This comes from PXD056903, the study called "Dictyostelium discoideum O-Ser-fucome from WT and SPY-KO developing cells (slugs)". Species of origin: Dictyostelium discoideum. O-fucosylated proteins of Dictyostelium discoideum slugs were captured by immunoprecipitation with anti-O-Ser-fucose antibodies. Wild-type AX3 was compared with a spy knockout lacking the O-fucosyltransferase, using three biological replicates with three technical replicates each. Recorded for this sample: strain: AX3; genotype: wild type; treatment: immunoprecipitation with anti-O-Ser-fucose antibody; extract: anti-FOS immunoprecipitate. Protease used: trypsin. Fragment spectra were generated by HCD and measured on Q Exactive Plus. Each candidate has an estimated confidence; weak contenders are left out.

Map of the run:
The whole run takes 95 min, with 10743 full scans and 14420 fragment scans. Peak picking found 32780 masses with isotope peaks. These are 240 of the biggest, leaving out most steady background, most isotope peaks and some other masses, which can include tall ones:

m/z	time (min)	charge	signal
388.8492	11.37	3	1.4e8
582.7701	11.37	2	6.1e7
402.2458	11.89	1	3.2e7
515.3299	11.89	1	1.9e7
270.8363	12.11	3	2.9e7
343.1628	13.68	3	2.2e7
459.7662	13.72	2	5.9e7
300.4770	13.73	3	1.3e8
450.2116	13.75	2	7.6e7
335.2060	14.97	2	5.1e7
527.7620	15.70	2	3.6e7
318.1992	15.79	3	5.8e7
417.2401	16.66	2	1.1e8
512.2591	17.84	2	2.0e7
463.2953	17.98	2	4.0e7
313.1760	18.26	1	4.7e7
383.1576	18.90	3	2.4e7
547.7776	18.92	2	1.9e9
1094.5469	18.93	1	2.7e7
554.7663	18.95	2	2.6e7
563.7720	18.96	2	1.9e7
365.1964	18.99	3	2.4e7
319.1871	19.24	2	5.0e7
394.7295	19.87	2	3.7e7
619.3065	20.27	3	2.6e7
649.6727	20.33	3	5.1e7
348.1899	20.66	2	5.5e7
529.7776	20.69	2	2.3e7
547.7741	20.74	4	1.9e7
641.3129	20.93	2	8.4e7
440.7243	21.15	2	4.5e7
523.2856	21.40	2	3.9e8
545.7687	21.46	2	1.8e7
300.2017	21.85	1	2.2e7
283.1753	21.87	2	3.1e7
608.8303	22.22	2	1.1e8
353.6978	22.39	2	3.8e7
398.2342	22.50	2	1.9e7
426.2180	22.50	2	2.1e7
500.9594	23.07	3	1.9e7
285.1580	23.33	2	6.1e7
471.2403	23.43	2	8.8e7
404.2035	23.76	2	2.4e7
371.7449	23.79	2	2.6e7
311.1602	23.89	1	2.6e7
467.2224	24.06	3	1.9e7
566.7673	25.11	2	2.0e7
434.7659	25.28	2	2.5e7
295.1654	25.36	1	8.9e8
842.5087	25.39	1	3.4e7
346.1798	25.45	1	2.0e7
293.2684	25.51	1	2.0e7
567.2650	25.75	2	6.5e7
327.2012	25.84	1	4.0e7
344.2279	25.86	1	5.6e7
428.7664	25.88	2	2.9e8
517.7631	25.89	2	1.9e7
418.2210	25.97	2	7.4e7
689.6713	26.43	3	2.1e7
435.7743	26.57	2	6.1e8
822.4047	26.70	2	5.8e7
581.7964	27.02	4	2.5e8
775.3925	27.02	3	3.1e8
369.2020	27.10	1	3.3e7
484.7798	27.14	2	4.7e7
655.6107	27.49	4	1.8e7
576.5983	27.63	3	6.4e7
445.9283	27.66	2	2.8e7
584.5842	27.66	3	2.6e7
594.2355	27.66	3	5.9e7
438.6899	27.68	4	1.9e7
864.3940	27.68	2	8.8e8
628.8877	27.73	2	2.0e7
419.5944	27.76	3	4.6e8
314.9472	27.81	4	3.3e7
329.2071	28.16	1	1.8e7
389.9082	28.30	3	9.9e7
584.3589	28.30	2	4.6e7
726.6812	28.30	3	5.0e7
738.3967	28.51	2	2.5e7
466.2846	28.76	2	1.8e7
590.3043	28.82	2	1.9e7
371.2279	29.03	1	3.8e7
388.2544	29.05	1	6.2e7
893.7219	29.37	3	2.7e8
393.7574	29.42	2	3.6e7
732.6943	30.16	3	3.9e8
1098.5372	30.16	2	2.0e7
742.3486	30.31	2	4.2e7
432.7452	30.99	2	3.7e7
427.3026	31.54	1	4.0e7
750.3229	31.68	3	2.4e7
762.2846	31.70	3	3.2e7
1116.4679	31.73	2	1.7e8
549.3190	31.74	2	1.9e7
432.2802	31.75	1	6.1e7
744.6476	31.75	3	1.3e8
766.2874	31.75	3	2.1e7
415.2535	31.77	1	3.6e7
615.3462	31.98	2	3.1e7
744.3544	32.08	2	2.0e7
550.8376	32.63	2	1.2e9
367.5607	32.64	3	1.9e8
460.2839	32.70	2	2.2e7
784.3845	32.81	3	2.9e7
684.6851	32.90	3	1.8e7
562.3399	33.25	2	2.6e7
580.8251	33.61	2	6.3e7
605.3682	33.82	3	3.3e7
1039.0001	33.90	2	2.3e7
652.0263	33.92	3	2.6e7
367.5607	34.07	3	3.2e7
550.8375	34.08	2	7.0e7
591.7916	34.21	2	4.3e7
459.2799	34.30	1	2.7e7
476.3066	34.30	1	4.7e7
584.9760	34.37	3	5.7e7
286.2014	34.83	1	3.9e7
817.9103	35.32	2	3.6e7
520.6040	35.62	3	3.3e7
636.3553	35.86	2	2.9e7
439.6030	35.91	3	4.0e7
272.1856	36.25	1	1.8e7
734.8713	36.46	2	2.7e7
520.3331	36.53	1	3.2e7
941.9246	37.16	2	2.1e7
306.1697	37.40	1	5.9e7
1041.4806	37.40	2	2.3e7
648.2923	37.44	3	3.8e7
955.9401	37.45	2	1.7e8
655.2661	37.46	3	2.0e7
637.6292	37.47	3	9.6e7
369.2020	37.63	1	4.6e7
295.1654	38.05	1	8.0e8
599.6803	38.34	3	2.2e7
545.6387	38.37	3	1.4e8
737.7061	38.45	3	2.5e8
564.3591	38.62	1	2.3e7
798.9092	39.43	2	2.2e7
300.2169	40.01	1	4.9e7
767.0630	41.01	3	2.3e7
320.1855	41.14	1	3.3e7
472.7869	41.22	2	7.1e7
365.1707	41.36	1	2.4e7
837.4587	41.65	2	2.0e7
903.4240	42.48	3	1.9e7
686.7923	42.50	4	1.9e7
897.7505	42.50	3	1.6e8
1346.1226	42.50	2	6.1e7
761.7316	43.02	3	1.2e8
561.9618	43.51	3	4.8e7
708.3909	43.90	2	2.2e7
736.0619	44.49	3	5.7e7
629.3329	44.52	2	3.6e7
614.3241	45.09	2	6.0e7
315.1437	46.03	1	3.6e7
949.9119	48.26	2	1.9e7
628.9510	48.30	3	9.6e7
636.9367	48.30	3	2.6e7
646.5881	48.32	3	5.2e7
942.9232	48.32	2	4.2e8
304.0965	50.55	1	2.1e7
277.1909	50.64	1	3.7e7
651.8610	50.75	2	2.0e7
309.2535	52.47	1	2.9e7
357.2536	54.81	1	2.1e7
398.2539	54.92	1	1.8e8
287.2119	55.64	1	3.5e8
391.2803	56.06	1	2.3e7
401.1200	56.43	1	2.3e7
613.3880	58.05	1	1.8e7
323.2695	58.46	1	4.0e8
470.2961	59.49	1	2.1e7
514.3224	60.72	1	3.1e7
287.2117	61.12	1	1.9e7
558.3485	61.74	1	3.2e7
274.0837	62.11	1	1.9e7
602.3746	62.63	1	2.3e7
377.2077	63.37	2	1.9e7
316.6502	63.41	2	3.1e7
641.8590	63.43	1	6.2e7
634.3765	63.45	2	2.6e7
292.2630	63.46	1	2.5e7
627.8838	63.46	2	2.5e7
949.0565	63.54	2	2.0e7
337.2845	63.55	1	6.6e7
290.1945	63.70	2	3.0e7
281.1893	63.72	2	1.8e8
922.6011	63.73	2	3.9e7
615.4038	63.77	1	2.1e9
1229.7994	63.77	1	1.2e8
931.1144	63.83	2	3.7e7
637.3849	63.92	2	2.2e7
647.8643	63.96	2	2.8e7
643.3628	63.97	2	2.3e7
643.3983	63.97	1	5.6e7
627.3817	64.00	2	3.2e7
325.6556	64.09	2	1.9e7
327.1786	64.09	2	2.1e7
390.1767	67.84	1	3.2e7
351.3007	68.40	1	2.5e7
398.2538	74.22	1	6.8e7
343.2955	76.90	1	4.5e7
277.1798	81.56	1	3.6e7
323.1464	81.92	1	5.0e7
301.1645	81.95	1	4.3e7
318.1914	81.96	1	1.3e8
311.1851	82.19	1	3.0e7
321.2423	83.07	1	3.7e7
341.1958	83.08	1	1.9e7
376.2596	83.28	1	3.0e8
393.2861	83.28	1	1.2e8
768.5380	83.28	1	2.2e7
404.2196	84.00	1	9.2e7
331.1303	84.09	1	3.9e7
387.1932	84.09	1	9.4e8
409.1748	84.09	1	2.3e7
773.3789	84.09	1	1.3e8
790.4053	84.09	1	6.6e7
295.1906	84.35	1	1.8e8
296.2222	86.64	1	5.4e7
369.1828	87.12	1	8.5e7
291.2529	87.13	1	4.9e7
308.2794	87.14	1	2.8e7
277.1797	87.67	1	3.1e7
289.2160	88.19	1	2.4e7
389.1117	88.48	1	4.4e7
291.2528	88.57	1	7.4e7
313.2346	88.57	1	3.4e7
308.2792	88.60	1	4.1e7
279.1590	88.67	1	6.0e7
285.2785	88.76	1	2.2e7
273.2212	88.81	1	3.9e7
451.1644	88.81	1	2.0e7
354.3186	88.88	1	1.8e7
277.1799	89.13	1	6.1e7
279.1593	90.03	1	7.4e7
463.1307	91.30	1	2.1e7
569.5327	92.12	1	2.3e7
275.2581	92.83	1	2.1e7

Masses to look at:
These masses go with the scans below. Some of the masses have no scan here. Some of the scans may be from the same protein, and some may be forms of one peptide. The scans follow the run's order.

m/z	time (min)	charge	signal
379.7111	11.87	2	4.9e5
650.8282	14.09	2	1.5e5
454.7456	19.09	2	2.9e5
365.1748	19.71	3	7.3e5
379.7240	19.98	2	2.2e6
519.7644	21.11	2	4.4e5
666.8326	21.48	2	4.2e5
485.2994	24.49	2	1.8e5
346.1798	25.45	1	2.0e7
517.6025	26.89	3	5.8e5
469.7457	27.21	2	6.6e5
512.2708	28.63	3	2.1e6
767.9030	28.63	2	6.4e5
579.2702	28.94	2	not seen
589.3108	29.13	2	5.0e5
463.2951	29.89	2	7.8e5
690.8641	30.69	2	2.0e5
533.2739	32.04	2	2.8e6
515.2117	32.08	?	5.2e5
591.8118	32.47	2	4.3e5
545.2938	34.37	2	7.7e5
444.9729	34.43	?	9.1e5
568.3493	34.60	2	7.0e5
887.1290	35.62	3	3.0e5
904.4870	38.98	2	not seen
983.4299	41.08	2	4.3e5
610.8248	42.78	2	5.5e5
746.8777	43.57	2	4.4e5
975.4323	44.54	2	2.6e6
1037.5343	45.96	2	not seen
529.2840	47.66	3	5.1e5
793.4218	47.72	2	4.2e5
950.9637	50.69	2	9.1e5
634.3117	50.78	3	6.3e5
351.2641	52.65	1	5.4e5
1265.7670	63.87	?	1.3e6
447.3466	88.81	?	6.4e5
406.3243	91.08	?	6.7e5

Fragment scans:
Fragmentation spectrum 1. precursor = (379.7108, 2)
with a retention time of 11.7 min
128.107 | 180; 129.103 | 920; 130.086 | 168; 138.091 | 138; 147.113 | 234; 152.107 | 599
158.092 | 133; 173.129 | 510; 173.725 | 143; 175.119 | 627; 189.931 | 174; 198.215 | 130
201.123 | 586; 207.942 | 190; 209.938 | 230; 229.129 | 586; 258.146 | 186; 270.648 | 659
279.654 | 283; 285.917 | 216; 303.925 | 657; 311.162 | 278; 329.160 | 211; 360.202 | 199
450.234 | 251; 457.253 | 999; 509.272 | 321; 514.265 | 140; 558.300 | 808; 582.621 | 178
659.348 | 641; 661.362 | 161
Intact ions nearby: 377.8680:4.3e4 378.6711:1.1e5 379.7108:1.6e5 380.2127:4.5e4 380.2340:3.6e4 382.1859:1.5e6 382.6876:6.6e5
Leading candidate: VTTPNAR
Conf.: 0.90
From: Large ribosomal subunit protein eL32 (rpl32, Q55AB5)
Interpreted peaks: 158.092 [y1-NH3] | 173.129 [a2] | 175.119 [y1] | 201.123 [b2] | 229.129 [y4^2+] | 270.648 [y5-H2O^2+] | 279.654 [y5^2+] | 360.202 [y3] | 457.253 [y4] | 558.300 [y5] | 659.348 [y6]

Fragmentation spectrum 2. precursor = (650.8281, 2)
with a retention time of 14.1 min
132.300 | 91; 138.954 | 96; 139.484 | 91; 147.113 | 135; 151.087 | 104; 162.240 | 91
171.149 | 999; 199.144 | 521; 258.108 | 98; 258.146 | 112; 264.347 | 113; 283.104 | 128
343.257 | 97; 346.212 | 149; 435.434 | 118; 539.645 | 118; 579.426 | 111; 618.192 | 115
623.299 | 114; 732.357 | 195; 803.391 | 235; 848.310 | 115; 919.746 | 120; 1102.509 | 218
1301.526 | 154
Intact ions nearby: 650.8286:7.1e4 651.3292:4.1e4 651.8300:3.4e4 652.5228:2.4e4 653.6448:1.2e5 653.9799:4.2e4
Leading candidate: VVGNQAEQEAQK
Conf.: 0.90
From: Uncharacterized protein (DDB_G0280801, Q54UV0)
Interpreted peaks: 147.113 [y1] | 171.149 [a2] | 199.144 [b2] | 258.108 [EQ internal] | 258.146 [y2-NH3] | 346.212 [y3] | 732.357 [y6] | 803.391 [y7] | 1102.509 [y10]

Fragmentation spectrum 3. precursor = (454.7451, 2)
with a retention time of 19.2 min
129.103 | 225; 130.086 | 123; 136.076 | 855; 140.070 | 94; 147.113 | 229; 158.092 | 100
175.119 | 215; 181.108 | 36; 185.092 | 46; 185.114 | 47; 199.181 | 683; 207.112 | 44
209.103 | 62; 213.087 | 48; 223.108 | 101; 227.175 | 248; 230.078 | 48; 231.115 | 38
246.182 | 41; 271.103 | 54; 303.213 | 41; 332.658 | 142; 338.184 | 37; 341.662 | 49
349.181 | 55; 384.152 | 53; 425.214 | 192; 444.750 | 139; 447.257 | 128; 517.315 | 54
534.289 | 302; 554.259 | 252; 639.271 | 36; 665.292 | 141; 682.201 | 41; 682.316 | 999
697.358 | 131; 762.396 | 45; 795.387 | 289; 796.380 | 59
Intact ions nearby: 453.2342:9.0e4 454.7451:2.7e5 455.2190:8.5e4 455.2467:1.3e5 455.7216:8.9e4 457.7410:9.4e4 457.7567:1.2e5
Leading candidate: IIQESYR
Conf.: 0.99
From: Uncharacterized protein (DDB_G0280801, Q54UV0)
Interpreted peaks: 136.076 [immonium Y] | 158.092 [y1-NH3] | 175.119 [y1] | 199.181 [a2] | 227.175 [b2] | 332.658 [y5-H2O^2+] | 338.184 [y2] | 341.662 [y5^2+] | 425.214 [y3] | 554.259 [y4] | 665.292 [y5-NH3] | 682.316 [y5]

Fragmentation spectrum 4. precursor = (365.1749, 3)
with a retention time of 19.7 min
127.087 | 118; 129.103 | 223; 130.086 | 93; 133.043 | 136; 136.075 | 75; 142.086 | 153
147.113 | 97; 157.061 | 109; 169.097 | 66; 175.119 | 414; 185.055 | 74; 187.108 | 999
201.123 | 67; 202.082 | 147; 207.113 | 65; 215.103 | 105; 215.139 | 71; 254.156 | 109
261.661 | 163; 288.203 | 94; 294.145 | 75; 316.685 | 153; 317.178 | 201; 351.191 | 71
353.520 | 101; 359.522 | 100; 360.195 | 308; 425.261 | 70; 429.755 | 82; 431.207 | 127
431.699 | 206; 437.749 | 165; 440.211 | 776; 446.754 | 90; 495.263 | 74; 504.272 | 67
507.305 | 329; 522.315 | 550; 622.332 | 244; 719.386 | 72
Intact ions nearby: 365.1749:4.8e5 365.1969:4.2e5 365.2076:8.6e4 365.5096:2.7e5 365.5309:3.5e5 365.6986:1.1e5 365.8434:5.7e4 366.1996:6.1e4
Leading candidate: DVC[Carbamidomethyl]PDGFKR
Conf.: 0.99
From: Large ribosomal subunit protein eL32 (rpl32, Q55AB5)
Interpreted peaks: 133.043 [immonium C(cam)] | 175.119 [y1] | 187.108 [a2] | 215.103 [b2] | 254.156 [y4^2+] | 351.191 [y6-H2O^2+] | 360.195 [y6^2+] | 431.207 [y7-H2O^2+] | 431.699 [y7-NH3^2+] | 440.211 [y7^2+] | 507.305 [y4] | 622.332 [y5] | 719.386 [y6]

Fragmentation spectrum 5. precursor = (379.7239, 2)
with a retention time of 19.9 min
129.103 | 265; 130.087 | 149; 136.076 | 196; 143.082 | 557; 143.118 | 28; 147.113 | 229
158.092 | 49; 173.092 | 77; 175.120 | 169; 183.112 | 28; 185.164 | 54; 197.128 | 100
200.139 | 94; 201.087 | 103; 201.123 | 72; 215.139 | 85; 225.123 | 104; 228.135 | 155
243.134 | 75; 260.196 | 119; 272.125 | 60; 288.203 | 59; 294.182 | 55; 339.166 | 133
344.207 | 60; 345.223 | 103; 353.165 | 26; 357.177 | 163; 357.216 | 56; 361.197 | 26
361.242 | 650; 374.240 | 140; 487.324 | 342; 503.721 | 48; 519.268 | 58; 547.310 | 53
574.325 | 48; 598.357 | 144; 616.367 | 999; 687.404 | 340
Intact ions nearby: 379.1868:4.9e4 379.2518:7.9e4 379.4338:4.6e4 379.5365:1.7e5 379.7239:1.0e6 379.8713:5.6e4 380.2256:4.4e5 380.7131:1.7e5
Leading candidate: AAELNIK
Conf.: 0.99
From: Large ribosomal subunit protein eL32 (rpl32, Q55AB5)
Interpreted peaks: 129.103 [y1-H2O] | 130.087 [y1-NH3] | 143.082 [b2] | 147.113 [y1] | 173.092 [AE-CO internal] | 200.139 [LN-CO internal] | 201.087 [AE internal] | 215.139 [EL-CO internal] | 225.123 [EL-H2O internal] | 228.135 [LN internal] | 243.134 [EL internal] | 260.196 [y2] | 272.125 [b3] | 339.166 [ELN-H2O internal] | 344.207 [y6^2+] | 357.177 [ELN internal] | 357.216 [y3-NH3] | 374.240 [y3] | 487.324 [y4] | 598.357 [y5-H2O] | 616.367 [y5] | 687.404 [y6]

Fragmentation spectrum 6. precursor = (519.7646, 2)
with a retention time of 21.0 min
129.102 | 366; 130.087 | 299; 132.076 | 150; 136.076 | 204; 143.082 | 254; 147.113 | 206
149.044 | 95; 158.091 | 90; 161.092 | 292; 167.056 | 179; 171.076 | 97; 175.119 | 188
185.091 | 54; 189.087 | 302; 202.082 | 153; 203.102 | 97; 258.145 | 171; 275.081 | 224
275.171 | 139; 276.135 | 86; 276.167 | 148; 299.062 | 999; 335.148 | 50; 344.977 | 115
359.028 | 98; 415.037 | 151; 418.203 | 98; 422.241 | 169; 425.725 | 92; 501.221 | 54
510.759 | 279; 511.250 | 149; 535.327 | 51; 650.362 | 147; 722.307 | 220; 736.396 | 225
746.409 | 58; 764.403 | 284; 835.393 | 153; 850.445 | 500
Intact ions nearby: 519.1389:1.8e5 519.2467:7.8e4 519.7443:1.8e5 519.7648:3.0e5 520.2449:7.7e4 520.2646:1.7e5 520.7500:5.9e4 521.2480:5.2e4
Leading candidate: STNSNLFQK
Conf.: 0.99
From: Integrator complex subunit 3 homolog (ints3, Q55EZ4)
Interpreted peaks: 129.102 [y1-H2O] | 130.087 [y1-NH3] | 147.113 [y1] | 161.092 [a2] | 171.076 [b2-H2O] | 189.087 [b2] | 258.145 [y2-NH3] | 275.171 [y2] | 422.241 [y3] | 425.725 [y7^2+] | 510.759 [precursor-H2O^2+] | 511.250 [precursor-NH3^2+] | 535.327 [y4] | 736.396 [y6] | 850.445 [y7]

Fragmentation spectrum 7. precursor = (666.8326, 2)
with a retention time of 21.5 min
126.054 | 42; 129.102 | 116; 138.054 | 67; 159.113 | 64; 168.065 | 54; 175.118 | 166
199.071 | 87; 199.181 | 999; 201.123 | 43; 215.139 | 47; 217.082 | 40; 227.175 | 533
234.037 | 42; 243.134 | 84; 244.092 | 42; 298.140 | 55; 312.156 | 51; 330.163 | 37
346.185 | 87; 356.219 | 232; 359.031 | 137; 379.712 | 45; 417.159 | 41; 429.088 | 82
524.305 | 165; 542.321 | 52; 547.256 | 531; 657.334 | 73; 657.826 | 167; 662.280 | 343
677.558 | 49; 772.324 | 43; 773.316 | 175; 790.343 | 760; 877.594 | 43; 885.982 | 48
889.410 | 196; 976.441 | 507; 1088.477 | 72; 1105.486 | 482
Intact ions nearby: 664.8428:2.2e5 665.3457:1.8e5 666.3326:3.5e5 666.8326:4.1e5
Leading candidate: LLESVQDSNGNR via the M+1 peak
Conf.: 0.99
From: Integrator complex subunit 3 homolog (ints3, Q55EZ4)
Interpreted peaks: 175.118 [y1] | 199.071 [ES-H2O internal] | 199.181 [a2] | 215.139 [LE-CO internal] | 217.082 [ES internal] | 227.175 [b2] | 243.134 [LE internal] | 244.092 [QD internal] | 312.156 [LES-H2O internal] | 330.163 [LES internal] | 346.185 [y3] | 356.219 [b3] | 524.305 [b5-H2O] | 542.321 [b5] | 547.256 [y5] | 657.334 [precursor-H2O^2+] | 657.826 [precursor-NH3^2+] | 662.280 [y6] | 772.324 [y7-H2O] | 773.316 [y7-NH3] | 790.343 [y7] | 889.410 [y8] | 976.441 [y9] | 1088.477 [y10-NH3] | 1105.486 [y10]

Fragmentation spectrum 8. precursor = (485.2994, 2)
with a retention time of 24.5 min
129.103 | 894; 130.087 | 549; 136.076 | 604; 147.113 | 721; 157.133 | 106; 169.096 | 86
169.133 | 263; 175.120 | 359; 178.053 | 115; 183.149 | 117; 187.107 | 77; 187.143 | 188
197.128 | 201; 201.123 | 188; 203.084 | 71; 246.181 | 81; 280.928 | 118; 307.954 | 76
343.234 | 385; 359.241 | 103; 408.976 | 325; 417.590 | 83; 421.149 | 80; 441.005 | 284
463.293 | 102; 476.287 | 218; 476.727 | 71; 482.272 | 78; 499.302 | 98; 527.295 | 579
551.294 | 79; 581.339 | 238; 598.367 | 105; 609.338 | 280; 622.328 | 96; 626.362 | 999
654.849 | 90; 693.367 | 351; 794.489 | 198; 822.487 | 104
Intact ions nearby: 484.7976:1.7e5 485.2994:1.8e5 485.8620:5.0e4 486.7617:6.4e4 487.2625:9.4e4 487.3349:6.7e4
Leading candidate: no peptide assigned

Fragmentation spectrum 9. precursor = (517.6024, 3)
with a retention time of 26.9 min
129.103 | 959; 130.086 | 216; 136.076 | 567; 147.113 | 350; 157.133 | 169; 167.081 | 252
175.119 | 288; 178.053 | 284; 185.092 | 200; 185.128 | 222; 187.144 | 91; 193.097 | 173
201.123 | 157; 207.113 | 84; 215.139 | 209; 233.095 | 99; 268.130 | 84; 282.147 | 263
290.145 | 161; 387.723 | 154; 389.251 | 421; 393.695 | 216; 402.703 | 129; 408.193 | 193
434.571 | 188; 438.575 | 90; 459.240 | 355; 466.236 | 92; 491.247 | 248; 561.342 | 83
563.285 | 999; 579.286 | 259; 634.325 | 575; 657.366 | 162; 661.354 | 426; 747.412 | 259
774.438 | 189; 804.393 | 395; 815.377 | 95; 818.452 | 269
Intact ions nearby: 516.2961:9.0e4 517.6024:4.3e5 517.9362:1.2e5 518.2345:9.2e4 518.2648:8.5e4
Leading candidate: M[Oxidation]NKELTALAPSTMK
Conf.: 0.65
Next best: MNKELTSLAPSTMK, 0.25
The evidence is split between these peptides.
From: Major actin (act1, P07830) (or a close relative), if the peptide is right
Interpreted peaks (best match): 129.103 [y1-H2O] | 130.086 [y1-NH3] | 147.113 [y1] | 282.147 [y5^2+] | 393.695 [b7-H2O^2+] | 402.703 [b7^2+] | 459.240 [b8^2+] | 466.236 [y4] | 563.285 [y5] | 634.325 [y6] | 747.412 [y7] | 804.393 [b7] | 818.452 [y8]

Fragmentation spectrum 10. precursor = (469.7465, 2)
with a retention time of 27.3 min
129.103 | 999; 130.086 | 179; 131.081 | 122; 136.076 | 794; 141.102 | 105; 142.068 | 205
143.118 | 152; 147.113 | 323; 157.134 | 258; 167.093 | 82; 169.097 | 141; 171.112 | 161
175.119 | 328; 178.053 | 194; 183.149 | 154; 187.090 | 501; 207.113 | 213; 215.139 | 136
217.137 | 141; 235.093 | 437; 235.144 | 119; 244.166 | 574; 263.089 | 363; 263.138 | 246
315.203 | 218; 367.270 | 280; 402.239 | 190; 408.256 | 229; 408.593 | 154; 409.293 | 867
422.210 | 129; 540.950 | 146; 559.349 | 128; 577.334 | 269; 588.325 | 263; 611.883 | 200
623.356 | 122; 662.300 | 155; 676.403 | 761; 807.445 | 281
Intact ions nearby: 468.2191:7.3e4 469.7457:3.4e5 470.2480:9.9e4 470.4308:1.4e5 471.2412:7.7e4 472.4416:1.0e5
Leading candidate: MMVYVAPK
Conf.: 0.99
From: Glutathione S-transferase domain-containing protein (efa1G, B0G141)
Interpreted peaks: 129.103 [y1-H2O] | 130.086 [y1-NH3] | 136.076 [immonium Y] | 147.113 [y1] | 235.093 [a2] | 244.166 [y2] | 263.089 [b2] | 315.203 [y3] | 577.334 [y5] | 676.403 [y6] | 807.445 [y7]

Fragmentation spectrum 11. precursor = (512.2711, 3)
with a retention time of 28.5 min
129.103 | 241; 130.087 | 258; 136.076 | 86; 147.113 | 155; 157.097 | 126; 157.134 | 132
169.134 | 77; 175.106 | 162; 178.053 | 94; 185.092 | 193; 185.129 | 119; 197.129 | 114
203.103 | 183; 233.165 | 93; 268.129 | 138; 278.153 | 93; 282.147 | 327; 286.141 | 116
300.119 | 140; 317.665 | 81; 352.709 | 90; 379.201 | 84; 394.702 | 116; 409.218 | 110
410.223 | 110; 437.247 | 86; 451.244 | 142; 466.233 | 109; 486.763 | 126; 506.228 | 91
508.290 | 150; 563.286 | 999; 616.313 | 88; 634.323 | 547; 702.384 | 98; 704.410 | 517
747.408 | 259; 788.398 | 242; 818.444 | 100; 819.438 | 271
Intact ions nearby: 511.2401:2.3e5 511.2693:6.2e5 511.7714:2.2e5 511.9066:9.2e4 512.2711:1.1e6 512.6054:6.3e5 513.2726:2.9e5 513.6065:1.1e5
Leading candidate: MNKELTALAPSTMK
Conf.: 0.99
From: Major actin (act1, P07830) (or a close relative)
Interpreted peaks: 129.103 [y1-H2O] | 130.087 [y1-NH3] | 147.113 [y1] | 157.097 [PS-CO internal] | 157.134 [AL-CO internal] | 185.092 [PS internal] | 185.129 [AL internal] | 268.129 [PST-H2O internal] | 278.153 [y2] | 282.147 [y5^2+] | 286.141 [PST internal] | 317.665 [y6^2+] | 379.201 [y3] | 394.702 [b7^2+] | 451.244 [b8^2+] | 466.233 [y4] | 486.763 [b9^2+] | 563.286 [y5] | 616.313 [b5] | 634.323 [y6] | 702.384 [y13^2+] | 747.408 [y7] | 788.398 [b7] | 818.444 [y8]

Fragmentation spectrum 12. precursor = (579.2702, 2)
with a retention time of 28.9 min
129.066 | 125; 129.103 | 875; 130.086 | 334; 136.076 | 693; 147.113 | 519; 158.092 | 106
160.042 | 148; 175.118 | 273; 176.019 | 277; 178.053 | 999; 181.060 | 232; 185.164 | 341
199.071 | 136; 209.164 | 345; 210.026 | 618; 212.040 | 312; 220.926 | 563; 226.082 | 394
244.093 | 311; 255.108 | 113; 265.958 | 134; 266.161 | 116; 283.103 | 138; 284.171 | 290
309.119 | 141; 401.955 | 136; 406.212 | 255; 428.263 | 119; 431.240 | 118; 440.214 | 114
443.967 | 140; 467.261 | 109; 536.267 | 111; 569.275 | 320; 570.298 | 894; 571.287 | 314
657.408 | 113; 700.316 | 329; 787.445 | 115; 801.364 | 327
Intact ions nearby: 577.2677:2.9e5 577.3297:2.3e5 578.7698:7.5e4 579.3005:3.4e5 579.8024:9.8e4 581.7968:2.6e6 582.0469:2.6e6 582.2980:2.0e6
Leading candidate: ENLTMYC[Carbamidomethyl]VK
Conf.: 0.98
From: DNA-directed RNA polymerases I, II, and III subunit rpabc1 (polr2e, Q54EH2)
Interpreted peaks: 129.103 [y1-H2O] | 130.086 [y1-NH3] | 136.076 [immonium Y] | 147.113 [y1] | 226.082 [b2-H2O] | 244.093 [b2] | 406.212 [y3] | 440.214 [b4-H2O] | 569.275 [y4] | 700.316 [y5] | 801.364 [y6]

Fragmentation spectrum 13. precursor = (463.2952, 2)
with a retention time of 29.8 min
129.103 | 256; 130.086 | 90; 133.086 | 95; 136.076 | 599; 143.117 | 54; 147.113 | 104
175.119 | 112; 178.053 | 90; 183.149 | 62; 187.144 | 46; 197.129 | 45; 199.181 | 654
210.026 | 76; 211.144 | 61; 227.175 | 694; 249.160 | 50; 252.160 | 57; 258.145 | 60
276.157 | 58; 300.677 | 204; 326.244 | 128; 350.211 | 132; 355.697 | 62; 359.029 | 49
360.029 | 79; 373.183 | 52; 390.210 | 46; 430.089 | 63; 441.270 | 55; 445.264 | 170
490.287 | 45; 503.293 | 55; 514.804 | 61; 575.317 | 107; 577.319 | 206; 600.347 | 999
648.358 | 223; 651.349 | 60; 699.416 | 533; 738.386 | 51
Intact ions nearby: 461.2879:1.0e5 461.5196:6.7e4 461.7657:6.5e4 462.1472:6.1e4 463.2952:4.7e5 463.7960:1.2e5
Leading candidate: not identified
Some peaks fit a peptide that may have been co-isolated: FKADLYASTLEK [z=3] - 147.113 [y1] | 276.157 [y2] | 490.287 [y4] | 575.317 [b5] | 577.319 [y5] | 648.358 [y6] | 738.386 [b6]

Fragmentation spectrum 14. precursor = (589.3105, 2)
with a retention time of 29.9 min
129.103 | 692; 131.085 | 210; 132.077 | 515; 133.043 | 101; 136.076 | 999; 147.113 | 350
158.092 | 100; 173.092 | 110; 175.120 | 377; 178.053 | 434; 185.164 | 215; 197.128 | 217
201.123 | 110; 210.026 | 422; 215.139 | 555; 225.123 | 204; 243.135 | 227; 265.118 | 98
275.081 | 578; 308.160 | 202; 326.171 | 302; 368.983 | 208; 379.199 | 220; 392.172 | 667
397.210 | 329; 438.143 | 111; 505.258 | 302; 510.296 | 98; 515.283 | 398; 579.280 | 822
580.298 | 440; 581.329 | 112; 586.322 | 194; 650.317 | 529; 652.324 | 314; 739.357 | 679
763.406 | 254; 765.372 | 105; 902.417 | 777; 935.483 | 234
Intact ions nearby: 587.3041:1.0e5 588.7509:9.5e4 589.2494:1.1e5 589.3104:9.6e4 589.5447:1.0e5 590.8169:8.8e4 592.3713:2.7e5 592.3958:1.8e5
Leading candidate: ELTALAPSTM[Oxidation]K
Conf.: 0.95
From: Major actin (act1, P07830) (or a close relative)
Interpreted peaks: 129.103 [y1-H2O] | 147.113 [y1] | 215.139 [a2] | 225.123 [b2-H2O] | 243.135 [b2] | 326.171 [b3-H2O] | 397.210 [b4-H2O] | 510.296 [b5-H2O] | 515.283 [y5-CH4SO] | 579.280 [y5] | 580.298 [precursor-H2O^2+] | 581.329 [b6-H2O] | 586.322 [y6-CH4SO] | 650.317 [y6] | 763.406 [y7] | 935.483 [y9]
Likely interfering peptide: NC[Carbamidomethyl]YSFIGC[Carbamidomethyl]R [z=2] - 175.120 [y1] | 275.081 [b2] | 392.172 [y3] | 438.143 [b3] | 505.258 [y4] | 652.324 [y5] | 739.357 [y6] | 902.417 [y7]

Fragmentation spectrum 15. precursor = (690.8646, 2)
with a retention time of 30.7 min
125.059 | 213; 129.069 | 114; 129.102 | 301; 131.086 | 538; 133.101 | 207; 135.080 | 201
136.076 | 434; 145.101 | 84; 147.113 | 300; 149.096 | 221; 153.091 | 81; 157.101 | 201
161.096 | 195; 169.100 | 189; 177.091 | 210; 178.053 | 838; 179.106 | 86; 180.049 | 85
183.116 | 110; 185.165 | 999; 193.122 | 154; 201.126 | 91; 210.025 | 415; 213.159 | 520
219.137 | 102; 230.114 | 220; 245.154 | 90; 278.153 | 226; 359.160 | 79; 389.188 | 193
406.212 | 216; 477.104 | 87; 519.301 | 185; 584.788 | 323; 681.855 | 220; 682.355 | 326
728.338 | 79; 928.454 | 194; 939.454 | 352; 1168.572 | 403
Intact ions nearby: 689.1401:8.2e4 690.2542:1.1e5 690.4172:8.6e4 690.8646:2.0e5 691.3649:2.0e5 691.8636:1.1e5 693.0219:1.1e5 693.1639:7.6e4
Leading candidate: VITQEQYLQMK
Conf.: 0.99
From: 2-oxoglutarate dehydrogenase, mitochondrial (ogdh, Q54JE4)
Interpreted peaks: 129.102 [y1-H2O] | 136.076 [immonium Y] | 147.113 [y1] | 185.165 [a2] | 213.159 [b2] | 230.114 [TQ internal] | 278.153 [y2] | 389.188 [y3-NH3] | 406.212 [y3] | 519.301 [y4] | 584.788 [y9^2+] | 681.855 [precursor-H2O^2+] | 682.355 [y5] | 939.454 [y7] | 1168.572 [y9]

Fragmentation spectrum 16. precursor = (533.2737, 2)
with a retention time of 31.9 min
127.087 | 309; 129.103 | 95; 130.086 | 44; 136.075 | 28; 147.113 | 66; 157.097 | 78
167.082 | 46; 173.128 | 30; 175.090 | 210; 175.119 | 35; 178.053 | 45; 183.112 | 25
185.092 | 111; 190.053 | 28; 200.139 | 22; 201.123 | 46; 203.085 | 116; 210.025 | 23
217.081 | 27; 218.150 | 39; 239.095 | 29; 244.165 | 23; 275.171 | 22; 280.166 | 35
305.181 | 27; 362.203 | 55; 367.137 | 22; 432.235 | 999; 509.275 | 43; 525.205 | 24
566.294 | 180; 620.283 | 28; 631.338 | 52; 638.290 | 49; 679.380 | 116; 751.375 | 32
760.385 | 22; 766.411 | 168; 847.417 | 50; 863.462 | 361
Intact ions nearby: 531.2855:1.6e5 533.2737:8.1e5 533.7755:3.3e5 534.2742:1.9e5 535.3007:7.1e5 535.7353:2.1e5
Leading candidate: AMPSIGFGSAK
Conf.: 0.99
From: Large ribosomal subunit protein eL32 (rpl32, Q55AB5)
Interpreted peaks: 129.103 [y1-H2O] | 130.086 [y1-NH3] | 147.113 [y1] | 157.097 [PS-CO internal] | 167.082 [PS-H2O internal] | 175.090 [a2] | 185.092 [PS internal] | 200.139 [y2-H2O] | 201.123 [y2-NH3] | 203.085 [b2] | 218.150 [y2] | 305.181 [y3] | 362.203 [y4] | 432.235 [y9^2+] | 509.275 [y5] | 566.294 [y6] | 679.380 [y7] | 766.411 [y8] | 863.462 [y9]

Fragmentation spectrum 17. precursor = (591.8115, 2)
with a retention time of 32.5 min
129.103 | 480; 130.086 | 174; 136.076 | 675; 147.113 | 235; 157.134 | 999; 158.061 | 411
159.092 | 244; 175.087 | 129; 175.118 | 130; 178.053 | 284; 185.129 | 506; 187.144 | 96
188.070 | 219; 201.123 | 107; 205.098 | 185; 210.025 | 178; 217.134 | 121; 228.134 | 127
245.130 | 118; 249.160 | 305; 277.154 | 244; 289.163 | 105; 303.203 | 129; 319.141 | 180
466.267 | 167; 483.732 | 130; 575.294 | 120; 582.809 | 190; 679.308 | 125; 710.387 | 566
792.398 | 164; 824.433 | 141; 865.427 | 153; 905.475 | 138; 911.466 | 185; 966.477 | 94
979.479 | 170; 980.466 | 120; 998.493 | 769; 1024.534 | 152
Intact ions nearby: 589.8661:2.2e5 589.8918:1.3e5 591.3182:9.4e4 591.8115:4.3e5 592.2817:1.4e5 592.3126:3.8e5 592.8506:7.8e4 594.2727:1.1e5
Leading candidate: ALSSNPFYGVK
Conf.: 0.99
From: Uncharacterized protein (DDB_G0280801, Q54UV0)
Interpreted peaks: 129.103 [y1-H2O] | 130.086 [y1-NH3] | 136.076 [immonium Y] | 147.113 [y1] | 157.134 [a2] | 185.129 [b2] | 201.123 [LS internal] | 217.134 [PF-CO internal] | 245.130 [PF internal] | 303.203 [y3] | 466.267 [y4] | 582.809 [precursor-H2O^2+] | 710.387 [y6] | 824.433 [y7] | 911.466 [y8] | 998.493 [y9]

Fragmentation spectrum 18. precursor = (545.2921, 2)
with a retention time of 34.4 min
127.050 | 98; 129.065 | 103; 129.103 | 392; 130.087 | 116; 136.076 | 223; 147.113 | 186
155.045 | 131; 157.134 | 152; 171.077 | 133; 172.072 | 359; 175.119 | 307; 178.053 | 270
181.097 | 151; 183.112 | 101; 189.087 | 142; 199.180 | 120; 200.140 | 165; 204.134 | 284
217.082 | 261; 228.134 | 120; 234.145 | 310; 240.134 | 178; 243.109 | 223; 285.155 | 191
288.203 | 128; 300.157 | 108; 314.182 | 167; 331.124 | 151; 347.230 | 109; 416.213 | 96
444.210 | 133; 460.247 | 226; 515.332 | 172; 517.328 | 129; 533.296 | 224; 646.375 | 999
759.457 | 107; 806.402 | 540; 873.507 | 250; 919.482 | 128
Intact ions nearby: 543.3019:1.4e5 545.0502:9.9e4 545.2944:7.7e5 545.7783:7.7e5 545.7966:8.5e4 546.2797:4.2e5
Leading candidate: TDNIIDAISK
Conf.: 0.99
From: 4-hydroxyphenylpyruvate dioxygenase (hpd, Q76NV5)
Interpreted peaks: 129.103 [y1-H2O] | 130.087 [y1-NH3] | 147.113 [y1] | 189.087 [a2] | 217.082 [b2] | 234.145 [y2] | 300.157 [IDA internal] | 331.124 [b3] | 347.230 [y3] | 416.213 [a4] | 444.210 [b4] | 533.296 [y5] | 646.375 [y6] | 759.457 [y7] | 873.507 [y8]

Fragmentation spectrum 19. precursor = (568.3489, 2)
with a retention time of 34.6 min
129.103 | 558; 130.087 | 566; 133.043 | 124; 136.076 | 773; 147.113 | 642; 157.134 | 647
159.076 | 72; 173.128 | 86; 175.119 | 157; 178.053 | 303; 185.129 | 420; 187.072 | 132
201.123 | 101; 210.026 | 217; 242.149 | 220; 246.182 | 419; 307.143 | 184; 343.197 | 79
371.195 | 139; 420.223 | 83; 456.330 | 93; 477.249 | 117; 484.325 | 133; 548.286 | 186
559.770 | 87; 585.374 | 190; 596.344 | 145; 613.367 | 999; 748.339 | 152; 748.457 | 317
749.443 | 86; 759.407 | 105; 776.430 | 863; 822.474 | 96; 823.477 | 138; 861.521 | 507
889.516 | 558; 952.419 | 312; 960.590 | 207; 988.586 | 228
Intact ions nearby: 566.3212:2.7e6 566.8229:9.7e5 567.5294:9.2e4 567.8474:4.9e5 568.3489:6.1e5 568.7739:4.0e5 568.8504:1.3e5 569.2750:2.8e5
Leading candidate: RTLIEYIVK via the M+1 peak
Conf.: 0.99
From: Large ribosomal subunit protein eL19 (rpl19, P14329)
Interpreted peaks: 129.103 [y1-H2O] | 130.087 [y1-NH3] | 136.076 [immonium Y] | 147.113 [y1] | 246.182 [y2] | 456.330 [a4] | 484.325 [b4] | 585.374 [a5] | 596.344 [b5-NH3] | 613.367 [b5] | 759.407 [b6-NH3] | 776.430 [b6] | 861.521 [a7] | 889.516 [b7] | 960.590 [a8] | 988.586 [b8]

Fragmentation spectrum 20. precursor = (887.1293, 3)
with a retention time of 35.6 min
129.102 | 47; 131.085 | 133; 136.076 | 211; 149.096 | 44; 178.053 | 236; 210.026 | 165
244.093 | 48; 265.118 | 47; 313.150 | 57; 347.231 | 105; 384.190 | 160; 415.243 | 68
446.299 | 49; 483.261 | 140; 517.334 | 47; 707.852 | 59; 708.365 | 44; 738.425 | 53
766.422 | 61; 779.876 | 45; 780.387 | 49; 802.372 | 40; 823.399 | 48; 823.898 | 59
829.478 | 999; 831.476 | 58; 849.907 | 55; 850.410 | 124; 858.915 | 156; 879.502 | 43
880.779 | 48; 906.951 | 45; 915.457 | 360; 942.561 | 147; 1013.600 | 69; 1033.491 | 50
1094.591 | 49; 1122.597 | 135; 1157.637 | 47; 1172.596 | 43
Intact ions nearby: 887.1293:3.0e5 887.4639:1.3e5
Leading candidate: INERPGVINEYESGSAIPSQAVLSK via the M+1 peak
Conf.: 0.99
From: Vegetative-specific protein H7 (cinD-1, P14327)
Interpreted peaks: 129.102 [y1-H2O] | 136.076 [immonium Y] | 244.093 [NE internal] | 313.150 [PSQ internal] | 347.231 [y3] | 384.190 [PSQA internal] | 415.243 [y8^2+] | 446.299 [y4] | 517.334 [y5] | 707.852 [b12^2+] | 738.425 [a7] | 766.422 [b7] | 779.876 [b14^2+] | 823.399 [b15^2+] | 823.898 [b15^2+ M+1] | 829.478 [y8] | 849.907 [b16-H2O^2+] | 850.410 [b16-NH3^2+] | 858.915 [b16^2+] | 879.502 [b8] | 906.951 [b17-NH3^2+] | 915.457 [b17^2+] | 942.561 [y9] | 1013.600 [y10] | 1094.591 [a10] | 1122.597 [b10]

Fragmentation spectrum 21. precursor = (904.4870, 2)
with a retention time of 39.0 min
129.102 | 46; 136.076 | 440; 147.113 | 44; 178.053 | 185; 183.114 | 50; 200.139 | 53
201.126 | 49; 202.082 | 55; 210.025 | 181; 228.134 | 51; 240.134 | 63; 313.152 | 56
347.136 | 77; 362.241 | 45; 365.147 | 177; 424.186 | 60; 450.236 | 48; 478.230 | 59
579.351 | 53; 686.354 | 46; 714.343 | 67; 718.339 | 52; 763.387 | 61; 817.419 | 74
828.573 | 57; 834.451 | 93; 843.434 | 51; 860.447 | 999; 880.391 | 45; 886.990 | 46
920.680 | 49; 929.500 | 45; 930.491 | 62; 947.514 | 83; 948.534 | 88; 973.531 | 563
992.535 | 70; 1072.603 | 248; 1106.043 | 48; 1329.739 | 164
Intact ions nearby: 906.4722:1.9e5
Leading candidate: YSNLGSLVLPSQSSNIK via the M+1 peak
Conf.: 0.90
From: Integrator complex subunit 3 homolog (ints3, Q55EZ4)
Interpreted peaks: 129.102 [y1-H2O] | 136.076 [immonium Y] | 147.113 [y1] | 183.114 [SL-H2O internal] | 200.139 [NL-CO internal] | 201.126 [SL internal] | 202.082 [SN internal] | 228.134 [NL internal] | 313.152 [PSQ internal] | 347.136 [b3-H2O] | 365.147 [b3] | 450.236 [a4] | 478.230 [b4] | 718.339 [b7-NH3] | 763.387 [y7] | 817.419 [b8-NH3] | 860.447 [y8] | 929.500 [b9-H2O] | 930.491 [b9-NH3] | 947.514 [b9] | 973.531 [y9] | 1072.603 [y10] | 1329.739 [y13]

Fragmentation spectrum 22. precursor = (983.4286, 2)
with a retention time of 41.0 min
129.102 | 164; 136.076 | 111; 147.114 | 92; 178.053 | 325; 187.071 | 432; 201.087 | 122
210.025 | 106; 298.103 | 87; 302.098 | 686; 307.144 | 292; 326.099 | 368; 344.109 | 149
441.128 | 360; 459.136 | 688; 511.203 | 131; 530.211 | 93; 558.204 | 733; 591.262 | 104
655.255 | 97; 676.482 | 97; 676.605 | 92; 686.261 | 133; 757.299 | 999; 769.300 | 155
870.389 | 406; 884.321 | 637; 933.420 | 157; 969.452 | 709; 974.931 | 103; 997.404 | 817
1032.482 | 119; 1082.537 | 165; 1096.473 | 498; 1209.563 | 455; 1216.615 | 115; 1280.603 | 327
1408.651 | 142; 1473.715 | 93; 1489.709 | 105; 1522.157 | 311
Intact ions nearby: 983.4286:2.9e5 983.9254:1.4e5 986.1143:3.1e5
Leading candidate: [Acetyl]-DGEDVQALVIDNGSGM[Oxidation]C[Carbamidomethyl]K
Conf.: 0.99
From: Major actin (act1, P07830) (or a close relative)
Interpreted peaks: 129.102 [y1-H2O] | 147.114 [y1] | 187.071 [a2] | 302.098 [GED internal] | 307.144 [y2] | 326.099 [b3-H2O] | 344.109 [b3] | 441.128 [b4-H2O] | 459.136 [b4] | 511.203 [y4] | 530.211 [a5] | 558.204 [b5] | 655.255 [y6] | 686.261 [b6] | 757.299 [b7] | 769.300 [y7] | 870.389 [b8] | 884.321 [y8] | 969.452 [b9] | 974.931 [precursor-NH3^2+] | 997.404 [y9] | 1032.482 [y10-CH4SO] | 1082.537 [b10] | 1096.473 [y10] | 1209.563 [y11] | 1280.603 [y12] | 1408.651 [y13] | 1489.709 [y14-H2O]

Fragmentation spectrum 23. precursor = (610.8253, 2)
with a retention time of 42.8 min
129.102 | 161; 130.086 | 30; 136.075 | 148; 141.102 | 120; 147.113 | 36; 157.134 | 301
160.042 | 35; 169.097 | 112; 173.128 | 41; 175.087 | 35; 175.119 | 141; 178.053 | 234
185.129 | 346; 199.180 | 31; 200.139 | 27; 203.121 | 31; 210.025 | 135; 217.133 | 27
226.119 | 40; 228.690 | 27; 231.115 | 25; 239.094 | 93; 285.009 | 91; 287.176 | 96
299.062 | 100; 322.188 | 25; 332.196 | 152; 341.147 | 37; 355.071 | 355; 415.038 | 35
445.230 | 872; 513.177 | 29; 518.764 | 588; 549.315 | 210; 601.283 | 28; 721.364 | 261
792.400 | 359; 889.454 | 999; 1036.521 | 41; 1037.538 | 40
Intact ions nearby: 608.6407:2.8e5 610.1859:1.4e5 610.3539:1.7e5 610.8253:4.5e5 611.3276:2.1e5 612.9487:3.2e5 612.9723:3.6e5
Leading candidate: ALFPAGDFNIR
Conf.: 0.99
From: putative uncharacterized GPI-anchored protein DDB_G0275411 (DDB_G0275411, Q553T1)
Interpreted peaks: 141.102 [PA-CO internal] | 157.134 [a2] | 169.097 [PA internal] | 175.119 [y1] | 185.129 [b2] | 226.119 [PAG internal] | 332.196 [b3] | 341.147 [PAGD internal] | 445.230 [y8^2+] | 518.764 [y9^2+] | 549.315 [y4] | 721.364 [y6] | 792.400 [y7] | 889.454 [y8] | 1036.521 [y9]

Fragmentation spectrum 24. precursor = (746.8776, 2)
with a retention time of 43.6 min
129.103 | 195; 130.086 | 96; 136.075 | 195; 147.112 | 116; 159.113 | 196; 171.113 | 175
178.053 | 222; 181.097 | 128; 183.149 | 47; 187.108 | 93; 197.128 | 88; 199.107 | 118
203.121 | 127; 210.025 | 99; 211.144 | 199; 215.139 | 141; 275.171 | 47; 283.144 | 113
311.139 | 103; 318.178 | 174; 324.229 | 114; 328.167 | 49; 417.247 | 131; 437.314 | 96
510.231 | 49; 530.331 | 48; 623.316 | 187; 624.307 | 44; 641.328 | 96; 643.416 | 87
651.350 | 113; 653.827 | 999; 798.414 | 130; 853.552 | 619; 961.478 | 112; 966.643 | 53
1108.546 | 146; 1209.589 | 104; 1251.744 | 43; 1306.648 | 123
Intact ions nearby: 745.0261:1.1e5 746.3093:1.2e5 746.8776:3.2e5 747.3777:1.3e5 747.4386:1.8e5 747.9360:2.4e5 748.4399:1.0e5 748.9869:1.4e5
Leading candidate: SVPTFYFYVNGAK
Conf.: 0.99
From: Thioredoxin-3 (trxC, P29447)
Interpreted peaks: 129.103 [y1-H2O] | 130.086 [y1-NH3] | 136.075 [immonium Y] | 147.112 [y1] | 159.113 [a2] | 171.113 [PT-CO internal] | 181.097 [PT-H2O internal] | 187.108 [b2] | 197.128 [VP internal] | 199.107 [PT internal] | 275.171 [y3] | 283.144 [FY-CO internal] | 311.139 [FY internal] | 651.350 [y6] | 653.827 [y11^2+] | 798.414 [y7] | 961.478 [y8] | 1108.546 [y9] | 1209.589 [y10] | 1306.648 [y11]

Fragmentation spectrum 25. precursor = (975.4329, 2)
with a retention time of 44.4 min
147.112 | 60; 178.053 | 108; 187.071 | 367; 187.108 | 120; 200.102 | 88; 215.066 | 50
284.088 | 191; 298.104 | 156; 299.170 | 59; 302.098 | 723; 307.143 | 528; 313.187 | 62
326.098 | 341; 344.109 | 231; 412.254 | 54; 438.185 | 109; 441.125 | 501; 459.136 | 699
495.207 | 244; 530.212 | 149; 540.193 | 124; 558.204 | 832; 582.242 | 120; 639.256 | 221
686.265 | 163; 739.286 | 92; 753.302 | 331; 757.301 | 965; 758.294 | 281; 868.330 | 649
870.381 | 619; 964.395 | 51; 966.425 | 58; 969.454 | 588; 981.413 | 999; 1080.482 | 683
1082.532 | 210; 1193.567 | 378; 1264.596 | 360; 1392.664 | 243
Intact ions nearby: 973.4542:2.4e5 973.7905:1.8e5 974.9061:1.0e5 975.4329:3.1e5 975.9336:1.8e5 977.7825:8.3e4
Compared with scan 22, the neutral mass is about 15.99 Da lighter. The peaks in common include scan 22's b5, b6, b7, b8, b9, b10, y1 and y2. Moved by the same mass: scan 22's y4 to 495.207, y6 to 639.256, y7 to 753.302, y8 to 868.330, y9 to 981.413.
Leading candidate: [Acetyl]-DGEDVQALVIDNGSGMC[Carbamidomethyl]K
Conf.: 0.99
From: Major actin (act1, P07830) (or a close relative)
Interpreted peaks: 147.112 [y1] | 187.071 [a2] | 200.102 [QA internal] | 215.066 [b2] | 284.088 [GED-H2O internal] | 299.170 [VQA internal] | 302.098 [GED internal] | 307.143 [y2] | 313.187 [QAL internal] | 326.098 [b3-H2O] | 344.109 [b3] | 412.254 [VQAL internal] | 438.185 [y3] | 441.125 [b4-H2O] | 459.136 [b4] | 495.207 [y4] | 530.212 [a5] | 540.193 [b5-H2O] | 558.204 [b5] | 582.242 [y5] | 639.256 [y6] | 686.265 [b6] | 739.286 [b7-H2O] | 753.302 [y7] | 757.301 [b7] | 868.330 [y8] | 870.381 [b8] | 964.395 [y9-NH3] | 966.425 [precursor-H2O^2+] | 969.454 [b9] | 981.413 [y9] | 1080.482 [y10] | 1082.532 [b10] | 1193.567 [y11] | 1264.596 [y12] | 1392.664 [y13]

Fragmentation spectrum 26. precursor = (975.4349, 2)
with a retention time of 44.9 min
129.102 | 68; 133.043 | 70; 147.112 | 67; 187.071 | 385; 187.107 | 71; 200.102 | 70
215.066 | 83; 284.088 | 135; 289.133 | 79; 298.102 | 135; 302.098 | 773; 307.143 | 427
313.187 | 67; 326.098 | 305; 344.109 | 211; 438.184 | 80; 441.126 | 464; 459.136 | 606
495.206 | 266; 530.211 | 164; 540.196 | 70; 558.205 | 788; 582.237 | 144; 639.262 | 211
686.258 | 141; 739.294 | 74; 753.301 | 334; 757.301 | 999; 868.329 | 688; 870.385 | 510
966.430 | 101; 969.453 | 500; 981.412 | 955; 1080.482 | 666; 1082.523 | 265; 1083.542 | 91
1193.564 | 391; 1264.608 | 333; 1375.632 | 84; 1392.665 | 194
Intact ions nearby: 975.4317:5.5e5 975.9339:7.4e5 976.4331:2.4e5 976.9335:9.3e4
The same precursor as scan 25. Recurring here: scan 25's y6, y7, y8, y9, y10, y11, y12 and y13.
Leading candidate: [Acetyl]-DGEDVQALVIDNGSGMC[Carbamidomethyl]K
Conf.: 0.99
From: Major actin (act1, P07830) (or a close relative)
Interpreted peaks: 129.102 [y1-H2O] | 133.043 [immonium C(cam)] | 147.112 [y1] | 187.071 [a2] | 200.102 [QA internal] | 215.066 [b2] | 284.088 [GED-H2O internal] | 289.133 [y2-H2O] | 302.098 [GED internal] | 307.143 [y2] | 313.187 [QAL internal] | 326.098 [b3-H2O] | 344.109 [b3] | 438.184 [y3] | 441.126 [b4-H2O] | 459.136 [b4] | 495.206 [y4] | 530.211 [a5] | 540.196 [b5-H2O] | 558.205 [b5] | 582.237 [y5] | 639.262 [y6] | 686.258 [b6] | 739.294 [b7-H2O] | 753.301 [y7] | 757.301 [b7] | 868.329 [y8] | 870.385 [b8] | 966.430 [precursor-H2O^2+] | 969.453 [b9] | 981.412 [y9] | 1080.482 [y10] | 1193.564 [y11] | 1264.608 [y12] | 1375.632 [y13-NH3] | 1392.665 [y13]

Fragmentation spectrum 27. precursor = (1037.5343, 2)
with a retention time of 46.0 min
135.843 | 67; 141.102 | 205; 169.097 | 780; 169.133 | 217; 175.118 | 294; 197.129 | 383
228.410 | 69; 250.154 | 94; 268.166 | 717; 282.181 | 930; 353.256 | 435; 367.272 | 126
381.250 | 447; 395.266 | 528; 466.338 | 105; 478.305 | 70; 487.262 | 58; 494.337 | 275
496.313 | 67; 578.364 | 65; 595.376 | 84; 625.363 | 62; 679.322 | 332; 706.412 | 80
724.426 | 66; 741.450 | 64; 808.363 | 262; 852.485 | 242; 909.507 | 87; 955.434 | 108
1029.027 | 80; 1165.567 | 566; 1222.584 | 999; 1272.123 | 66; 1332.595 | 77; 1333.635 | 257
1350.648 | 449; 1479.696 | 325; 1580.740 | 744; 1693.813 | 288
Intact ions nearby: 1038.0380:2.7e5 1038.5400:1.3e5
Leading candidate: VPALLTEQGPLFESNTMAR
Conf.: 0.99
From: Glutathione S-transferase domain-containing protein (efa1G, B0G141)
Interpreted peaks: 141.102 [PA-CO internal] | 169.097 [PA internal] | 169.133 [a2] | 175.118 [y1] | 197.129 [b2] | 250.154 [b3-H2O] | 268.166 [b3] | 282.181 [PAL internal] | 353.256 [a4] | 381.250 [b4] | 395.266 [PALL internal] | 466.338 [a5] | 494.337 [b5] | 496.313 [PALLT internal] | 595.376 [b6] | 679.322 [y6] | 706.412 [b7-H2O] | 724.426 [b7] | 808.363 [y7] | 852.485 [b8] | 909.507 [b9] | 955.434 [y8] | 1029.027 [precursor-NH3^2+] | 1165.567 [y10] | 1222.584 [y11] | 1333.635 [y12-NH3] | 1350.648 [y12] | 1479.696 [y13] | 1580.740 [y14] | 1693.813 [y15]

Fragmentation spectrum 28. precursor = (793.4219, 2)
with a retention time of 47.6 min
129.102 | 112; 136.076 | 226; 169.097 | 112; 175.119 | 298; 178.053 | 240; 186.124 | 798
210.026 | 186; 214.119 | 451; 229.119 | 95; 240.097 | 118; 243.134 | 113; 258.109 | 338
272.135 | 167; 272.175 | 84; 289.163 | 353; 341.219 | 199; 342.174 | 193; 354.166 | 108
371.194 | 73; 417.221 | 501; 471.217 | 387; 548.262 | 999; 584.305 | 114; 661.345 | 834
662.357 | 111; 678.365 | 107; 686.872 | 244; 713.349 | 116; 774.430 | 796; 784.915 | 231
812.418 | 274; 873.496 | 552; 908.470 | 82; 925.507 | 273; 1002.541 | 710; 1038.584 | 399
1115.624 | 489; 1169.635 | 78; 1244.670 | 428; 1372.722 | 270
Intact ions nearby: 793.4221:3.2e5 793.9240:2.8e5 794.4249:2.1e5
Leading candidate: NVQELEVLLMQNR
Conf.: 0.99
From: Large ribosomal subunit protein eL32 (rpl32, Q55AB5)
Interpreted peaks: 175.119 [y1] | 186.124 [a2] | 214.119 [b2] | 229.119 [EV internal] | 240.097 [QE-H2O internal] | 243.134 [EL internal] | 258.109 [QE internal] | 272.135 [y2-NH3] | 289.163 [y2] | 342.174 [b3] | 371.194 [QEL internal] | 417.221 [y3] | 471.217 [b4] | 548.262 [y4] | 584.305 [b5] | 661.345 [y5] | 686.872 [y11^2+] | 713.349 [b6] | 774.430 [y6] | 784.915 [precursor-NH3^2+] | 812.418 [b7] | 873.496 [y7] | 908.470 [b8-NH3] | 925.507 [b8] | 1002.541 [y8] | 1038.584 [b9] | 1115.624 [y9] | 1169.635 [b10] | 1244.670 [y10] | 1372.722 [y11]

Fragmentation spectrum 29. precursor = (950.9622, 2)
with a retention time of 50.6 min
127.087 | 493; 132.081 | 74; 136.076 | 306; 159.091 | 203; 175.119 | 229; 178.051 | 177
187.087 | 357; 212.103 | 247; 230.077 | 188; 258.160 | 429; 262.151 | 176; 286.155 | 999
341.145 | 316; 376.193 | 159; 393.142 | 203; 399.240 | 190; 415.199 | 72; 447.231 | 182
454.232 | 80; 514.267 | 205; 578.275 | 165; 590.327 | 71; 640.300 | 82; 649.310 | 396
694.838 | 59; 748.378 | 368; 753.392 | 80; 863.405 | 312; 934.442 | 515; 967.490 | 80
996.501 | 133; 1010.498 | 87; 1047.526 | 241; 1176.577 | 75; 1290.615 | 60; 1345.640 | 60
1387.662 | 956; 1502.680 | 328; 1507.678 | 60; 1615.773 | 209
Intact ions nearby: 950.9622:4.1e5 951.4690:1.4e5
Leading candidate: VWIDPNEIADVAMANSR
Conf.: 0.99
From: Large ribosomal subunit protein eL19 (rpl19, P14329)
Interpreted peaks: 159.091 [immonium W] | 175.119 [y1] | 212.103 [PN internal] | 258.160 [a2] | 262.151 [y2] | 286.155 [b2] | 341.145 [PNE internal] | 376.193 [y3] | 399.240 [b3] | 415.199 [WID internal] | 447.231 [y4] | 454.232 [PNEI internal] | 514.267 [b4] | 578.275 [y5] | 649.310 [y6] | 748.378 [y7] | 863.405 [y8] | 934.442 [y9] | 967.490 [b8] | 1047.526 [y10] | 1176.577 [y11] | 1290.615 [y12] | 1387.662 [y13] | 1502.680 [y14] | 1615.773 [y15]

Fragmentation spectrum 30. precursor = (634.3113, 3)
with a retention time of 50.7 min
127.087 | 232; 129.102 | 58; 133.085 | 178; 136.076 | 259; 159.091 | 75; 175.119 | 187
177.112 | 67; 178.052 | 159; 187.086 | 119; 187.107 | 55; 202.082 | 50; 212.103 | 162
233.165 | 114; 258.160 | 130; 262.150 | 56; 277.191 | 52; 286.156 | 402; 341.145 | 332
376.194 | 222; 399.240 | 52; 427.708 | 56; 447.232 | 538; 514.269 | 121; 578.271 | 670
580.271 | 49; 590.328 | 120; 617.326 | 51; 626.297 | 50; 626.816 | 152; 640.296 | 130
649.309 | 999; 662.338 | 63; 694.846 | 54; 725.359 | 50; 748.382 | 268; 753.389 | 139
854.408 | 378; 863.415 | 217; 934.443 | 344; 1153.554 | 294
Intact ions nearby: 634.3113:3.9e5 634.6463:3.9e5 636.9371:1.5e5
Same neutral mass as scan 29, in a different charge state and at about the same time. Shared peaks include scan 29's y2, y3, y4, y5, y6, y7, y8 and y9.
Leading candidate: VWIDPNEIADVAMANSR
Conf.: 0.99
From: Large ribosomal subunit protein eL19 (rpl19, P14329)
Interpreted peaks: 159.091 [immonium W] | 175.119 [y1] | 202.082 [NS internal] | 212.103 [PN internal] | 258.160 [a2] | 262.150 [y2] | 286.156 [b2] | 341.145 [PNE internal] | 376.194 [y3] | 399.240 [b3] | 447.232 [y4] | 514.269 [b4] | 578.271 [y5] | 580.271 [y11-NH3^2+] | 640.296 [PNEIAD internal] | 649.309 [y6] | 725.359 [b6] | 748.382 [y7] | 854.408 [b7] | 863.415 [y8] | 934.443 [y9] | 1153.554 [b10]

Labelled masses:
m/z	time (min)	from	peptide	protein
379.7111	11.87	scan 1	VTTPNAR	rpl32
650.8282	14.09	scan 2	VVGNQAEQEAQK	Uncharacterized protein (Q54UV0)
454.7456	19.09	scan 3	IIQESYR	Uncharacterized protein (Q54UV0)
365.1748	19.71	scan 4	DVC[Carbamidomethyl]PDGFKR	rpl32
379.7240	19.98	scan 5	AAELNIK	rpl32
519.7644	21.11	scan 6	STNSNLFQK	ints3
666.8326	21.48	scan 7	LLESVQDSNGNR via the M+1 peak	ints3
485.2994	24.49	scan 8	unlabelled	-
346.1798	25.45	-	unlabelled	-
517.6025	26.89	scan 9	M[Oxidation]NKELTALAPSTMK (uncertain)	act1 (or a close relative), if the peptide is right
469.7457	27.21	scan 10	MMVYVAPK	efa1G
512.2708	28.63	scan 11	MNKELTALAPSTMK	act1 (or a close relative)
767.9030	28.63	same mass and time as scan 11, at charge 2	MNKELTALAPSTMK	act1 (or a close relative)
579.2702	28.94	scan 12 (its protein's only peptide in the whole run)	ENLTMYC[Carbamidomethyl]VK	polr2e (rests on one peptide)
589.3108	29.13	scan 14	ELTALAPSTM[Oxidation]K	act1 (or a close relative)
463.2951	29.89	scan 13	unlabelled	-
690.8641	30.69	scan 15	VITQEQYLQMK	ogdh
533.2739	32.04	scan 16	AMPSIGFGSAK	rpl32
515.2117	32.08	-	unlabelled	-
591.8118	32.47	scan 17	ALSSNPFYGVK	Uncharacterized protein (Q54UV0)
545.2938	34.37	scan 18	TDNIIDAISK	hpd
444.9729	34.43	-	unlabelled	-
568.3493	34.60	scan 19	RTLIEYIVK via the M+1 peak	rpl19
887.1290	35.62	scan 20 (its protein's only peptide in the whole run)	INERPGVINEYESGSAIPSQAVLSK via the M+1 peak	cinD-1 (rests on one peptide)
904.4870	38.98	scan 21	YSNLGSLVLPSQSSNIK via the M+1 peak	ints3
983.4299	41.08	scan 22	[Acetyl]-DGEDVQALVIDNGSGM[Oxidation]C[Carbamidomethyl]K	act1 (or a close relative)
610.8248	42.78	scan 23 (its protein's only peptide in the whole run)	ALFPAGDFNIR	DDB_G0275411 (rests on one peptide)
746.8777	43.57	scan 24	SVPTFYFYVNGAK	trxC
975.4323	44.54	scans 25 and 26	[Acetyl]-DGEDVQALVIDNGSGMC[Carbamidomethyl]K	act1 (or a close relative)
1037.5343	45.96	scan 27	VPALLTEQGPLFESNTMAR	efa1G
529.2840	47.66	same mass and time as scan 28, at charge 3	NVQELEVLLMQNR	rpl32
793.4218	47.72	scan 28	NVQELEVLLMQNR	rpl32
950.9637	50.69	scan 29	VWIDPNEIADVAMANSR	rpl19
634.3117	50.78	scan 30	VWIDPNEIADVAMANSR	rpl19
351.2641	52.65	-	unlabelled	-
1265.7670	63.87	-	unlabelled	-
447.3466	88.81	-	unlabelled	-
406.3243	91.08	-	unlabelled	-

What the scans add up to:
- Scans 1, 4, 5, 16 and 28: 5 peptides of Large ribosomal subunit protein eL32 (rpl32, Q55AB5). These scans cover residues 52-62, 66-74, 79-91 and 113-126 of its 133 residues.
- Scans 2, 3 and 17: 3 peptides of Uncharacterized protein (DDB_G0280801, Q54UV0). These scans cover residues 833-844 and 1177-1194 of its 1254 residues.
- Scans 6, 7 and 21: 3 peptides of Integrator complex subunit 3 homolog (ints3, Q55EZ4). These scans cover residues 1195-1206 and 1469-1494 of its 1520 residues.
- Scans 10 and 27: 2 peptides of Glutathione S-transferase domain-containing protein (efa1G, B0G141). These scans cover residues 53-71 and 210-217 of its 410 residues.
- Scans 11, 14, 22, 25 and 26: 3 peptides of Major actin (act1, P07830). These scans cover residues 2-19 and 314-327 of its 376 residues. Each could also come from a close relative. Scan 9 may belong here too.
- Scans 19, 29 and 30: 2 peptides of Large ribosomal subunit protein eL19 (rpl19, P14329). These scans cover residues 22-38 and 136-144 of its 186 residues.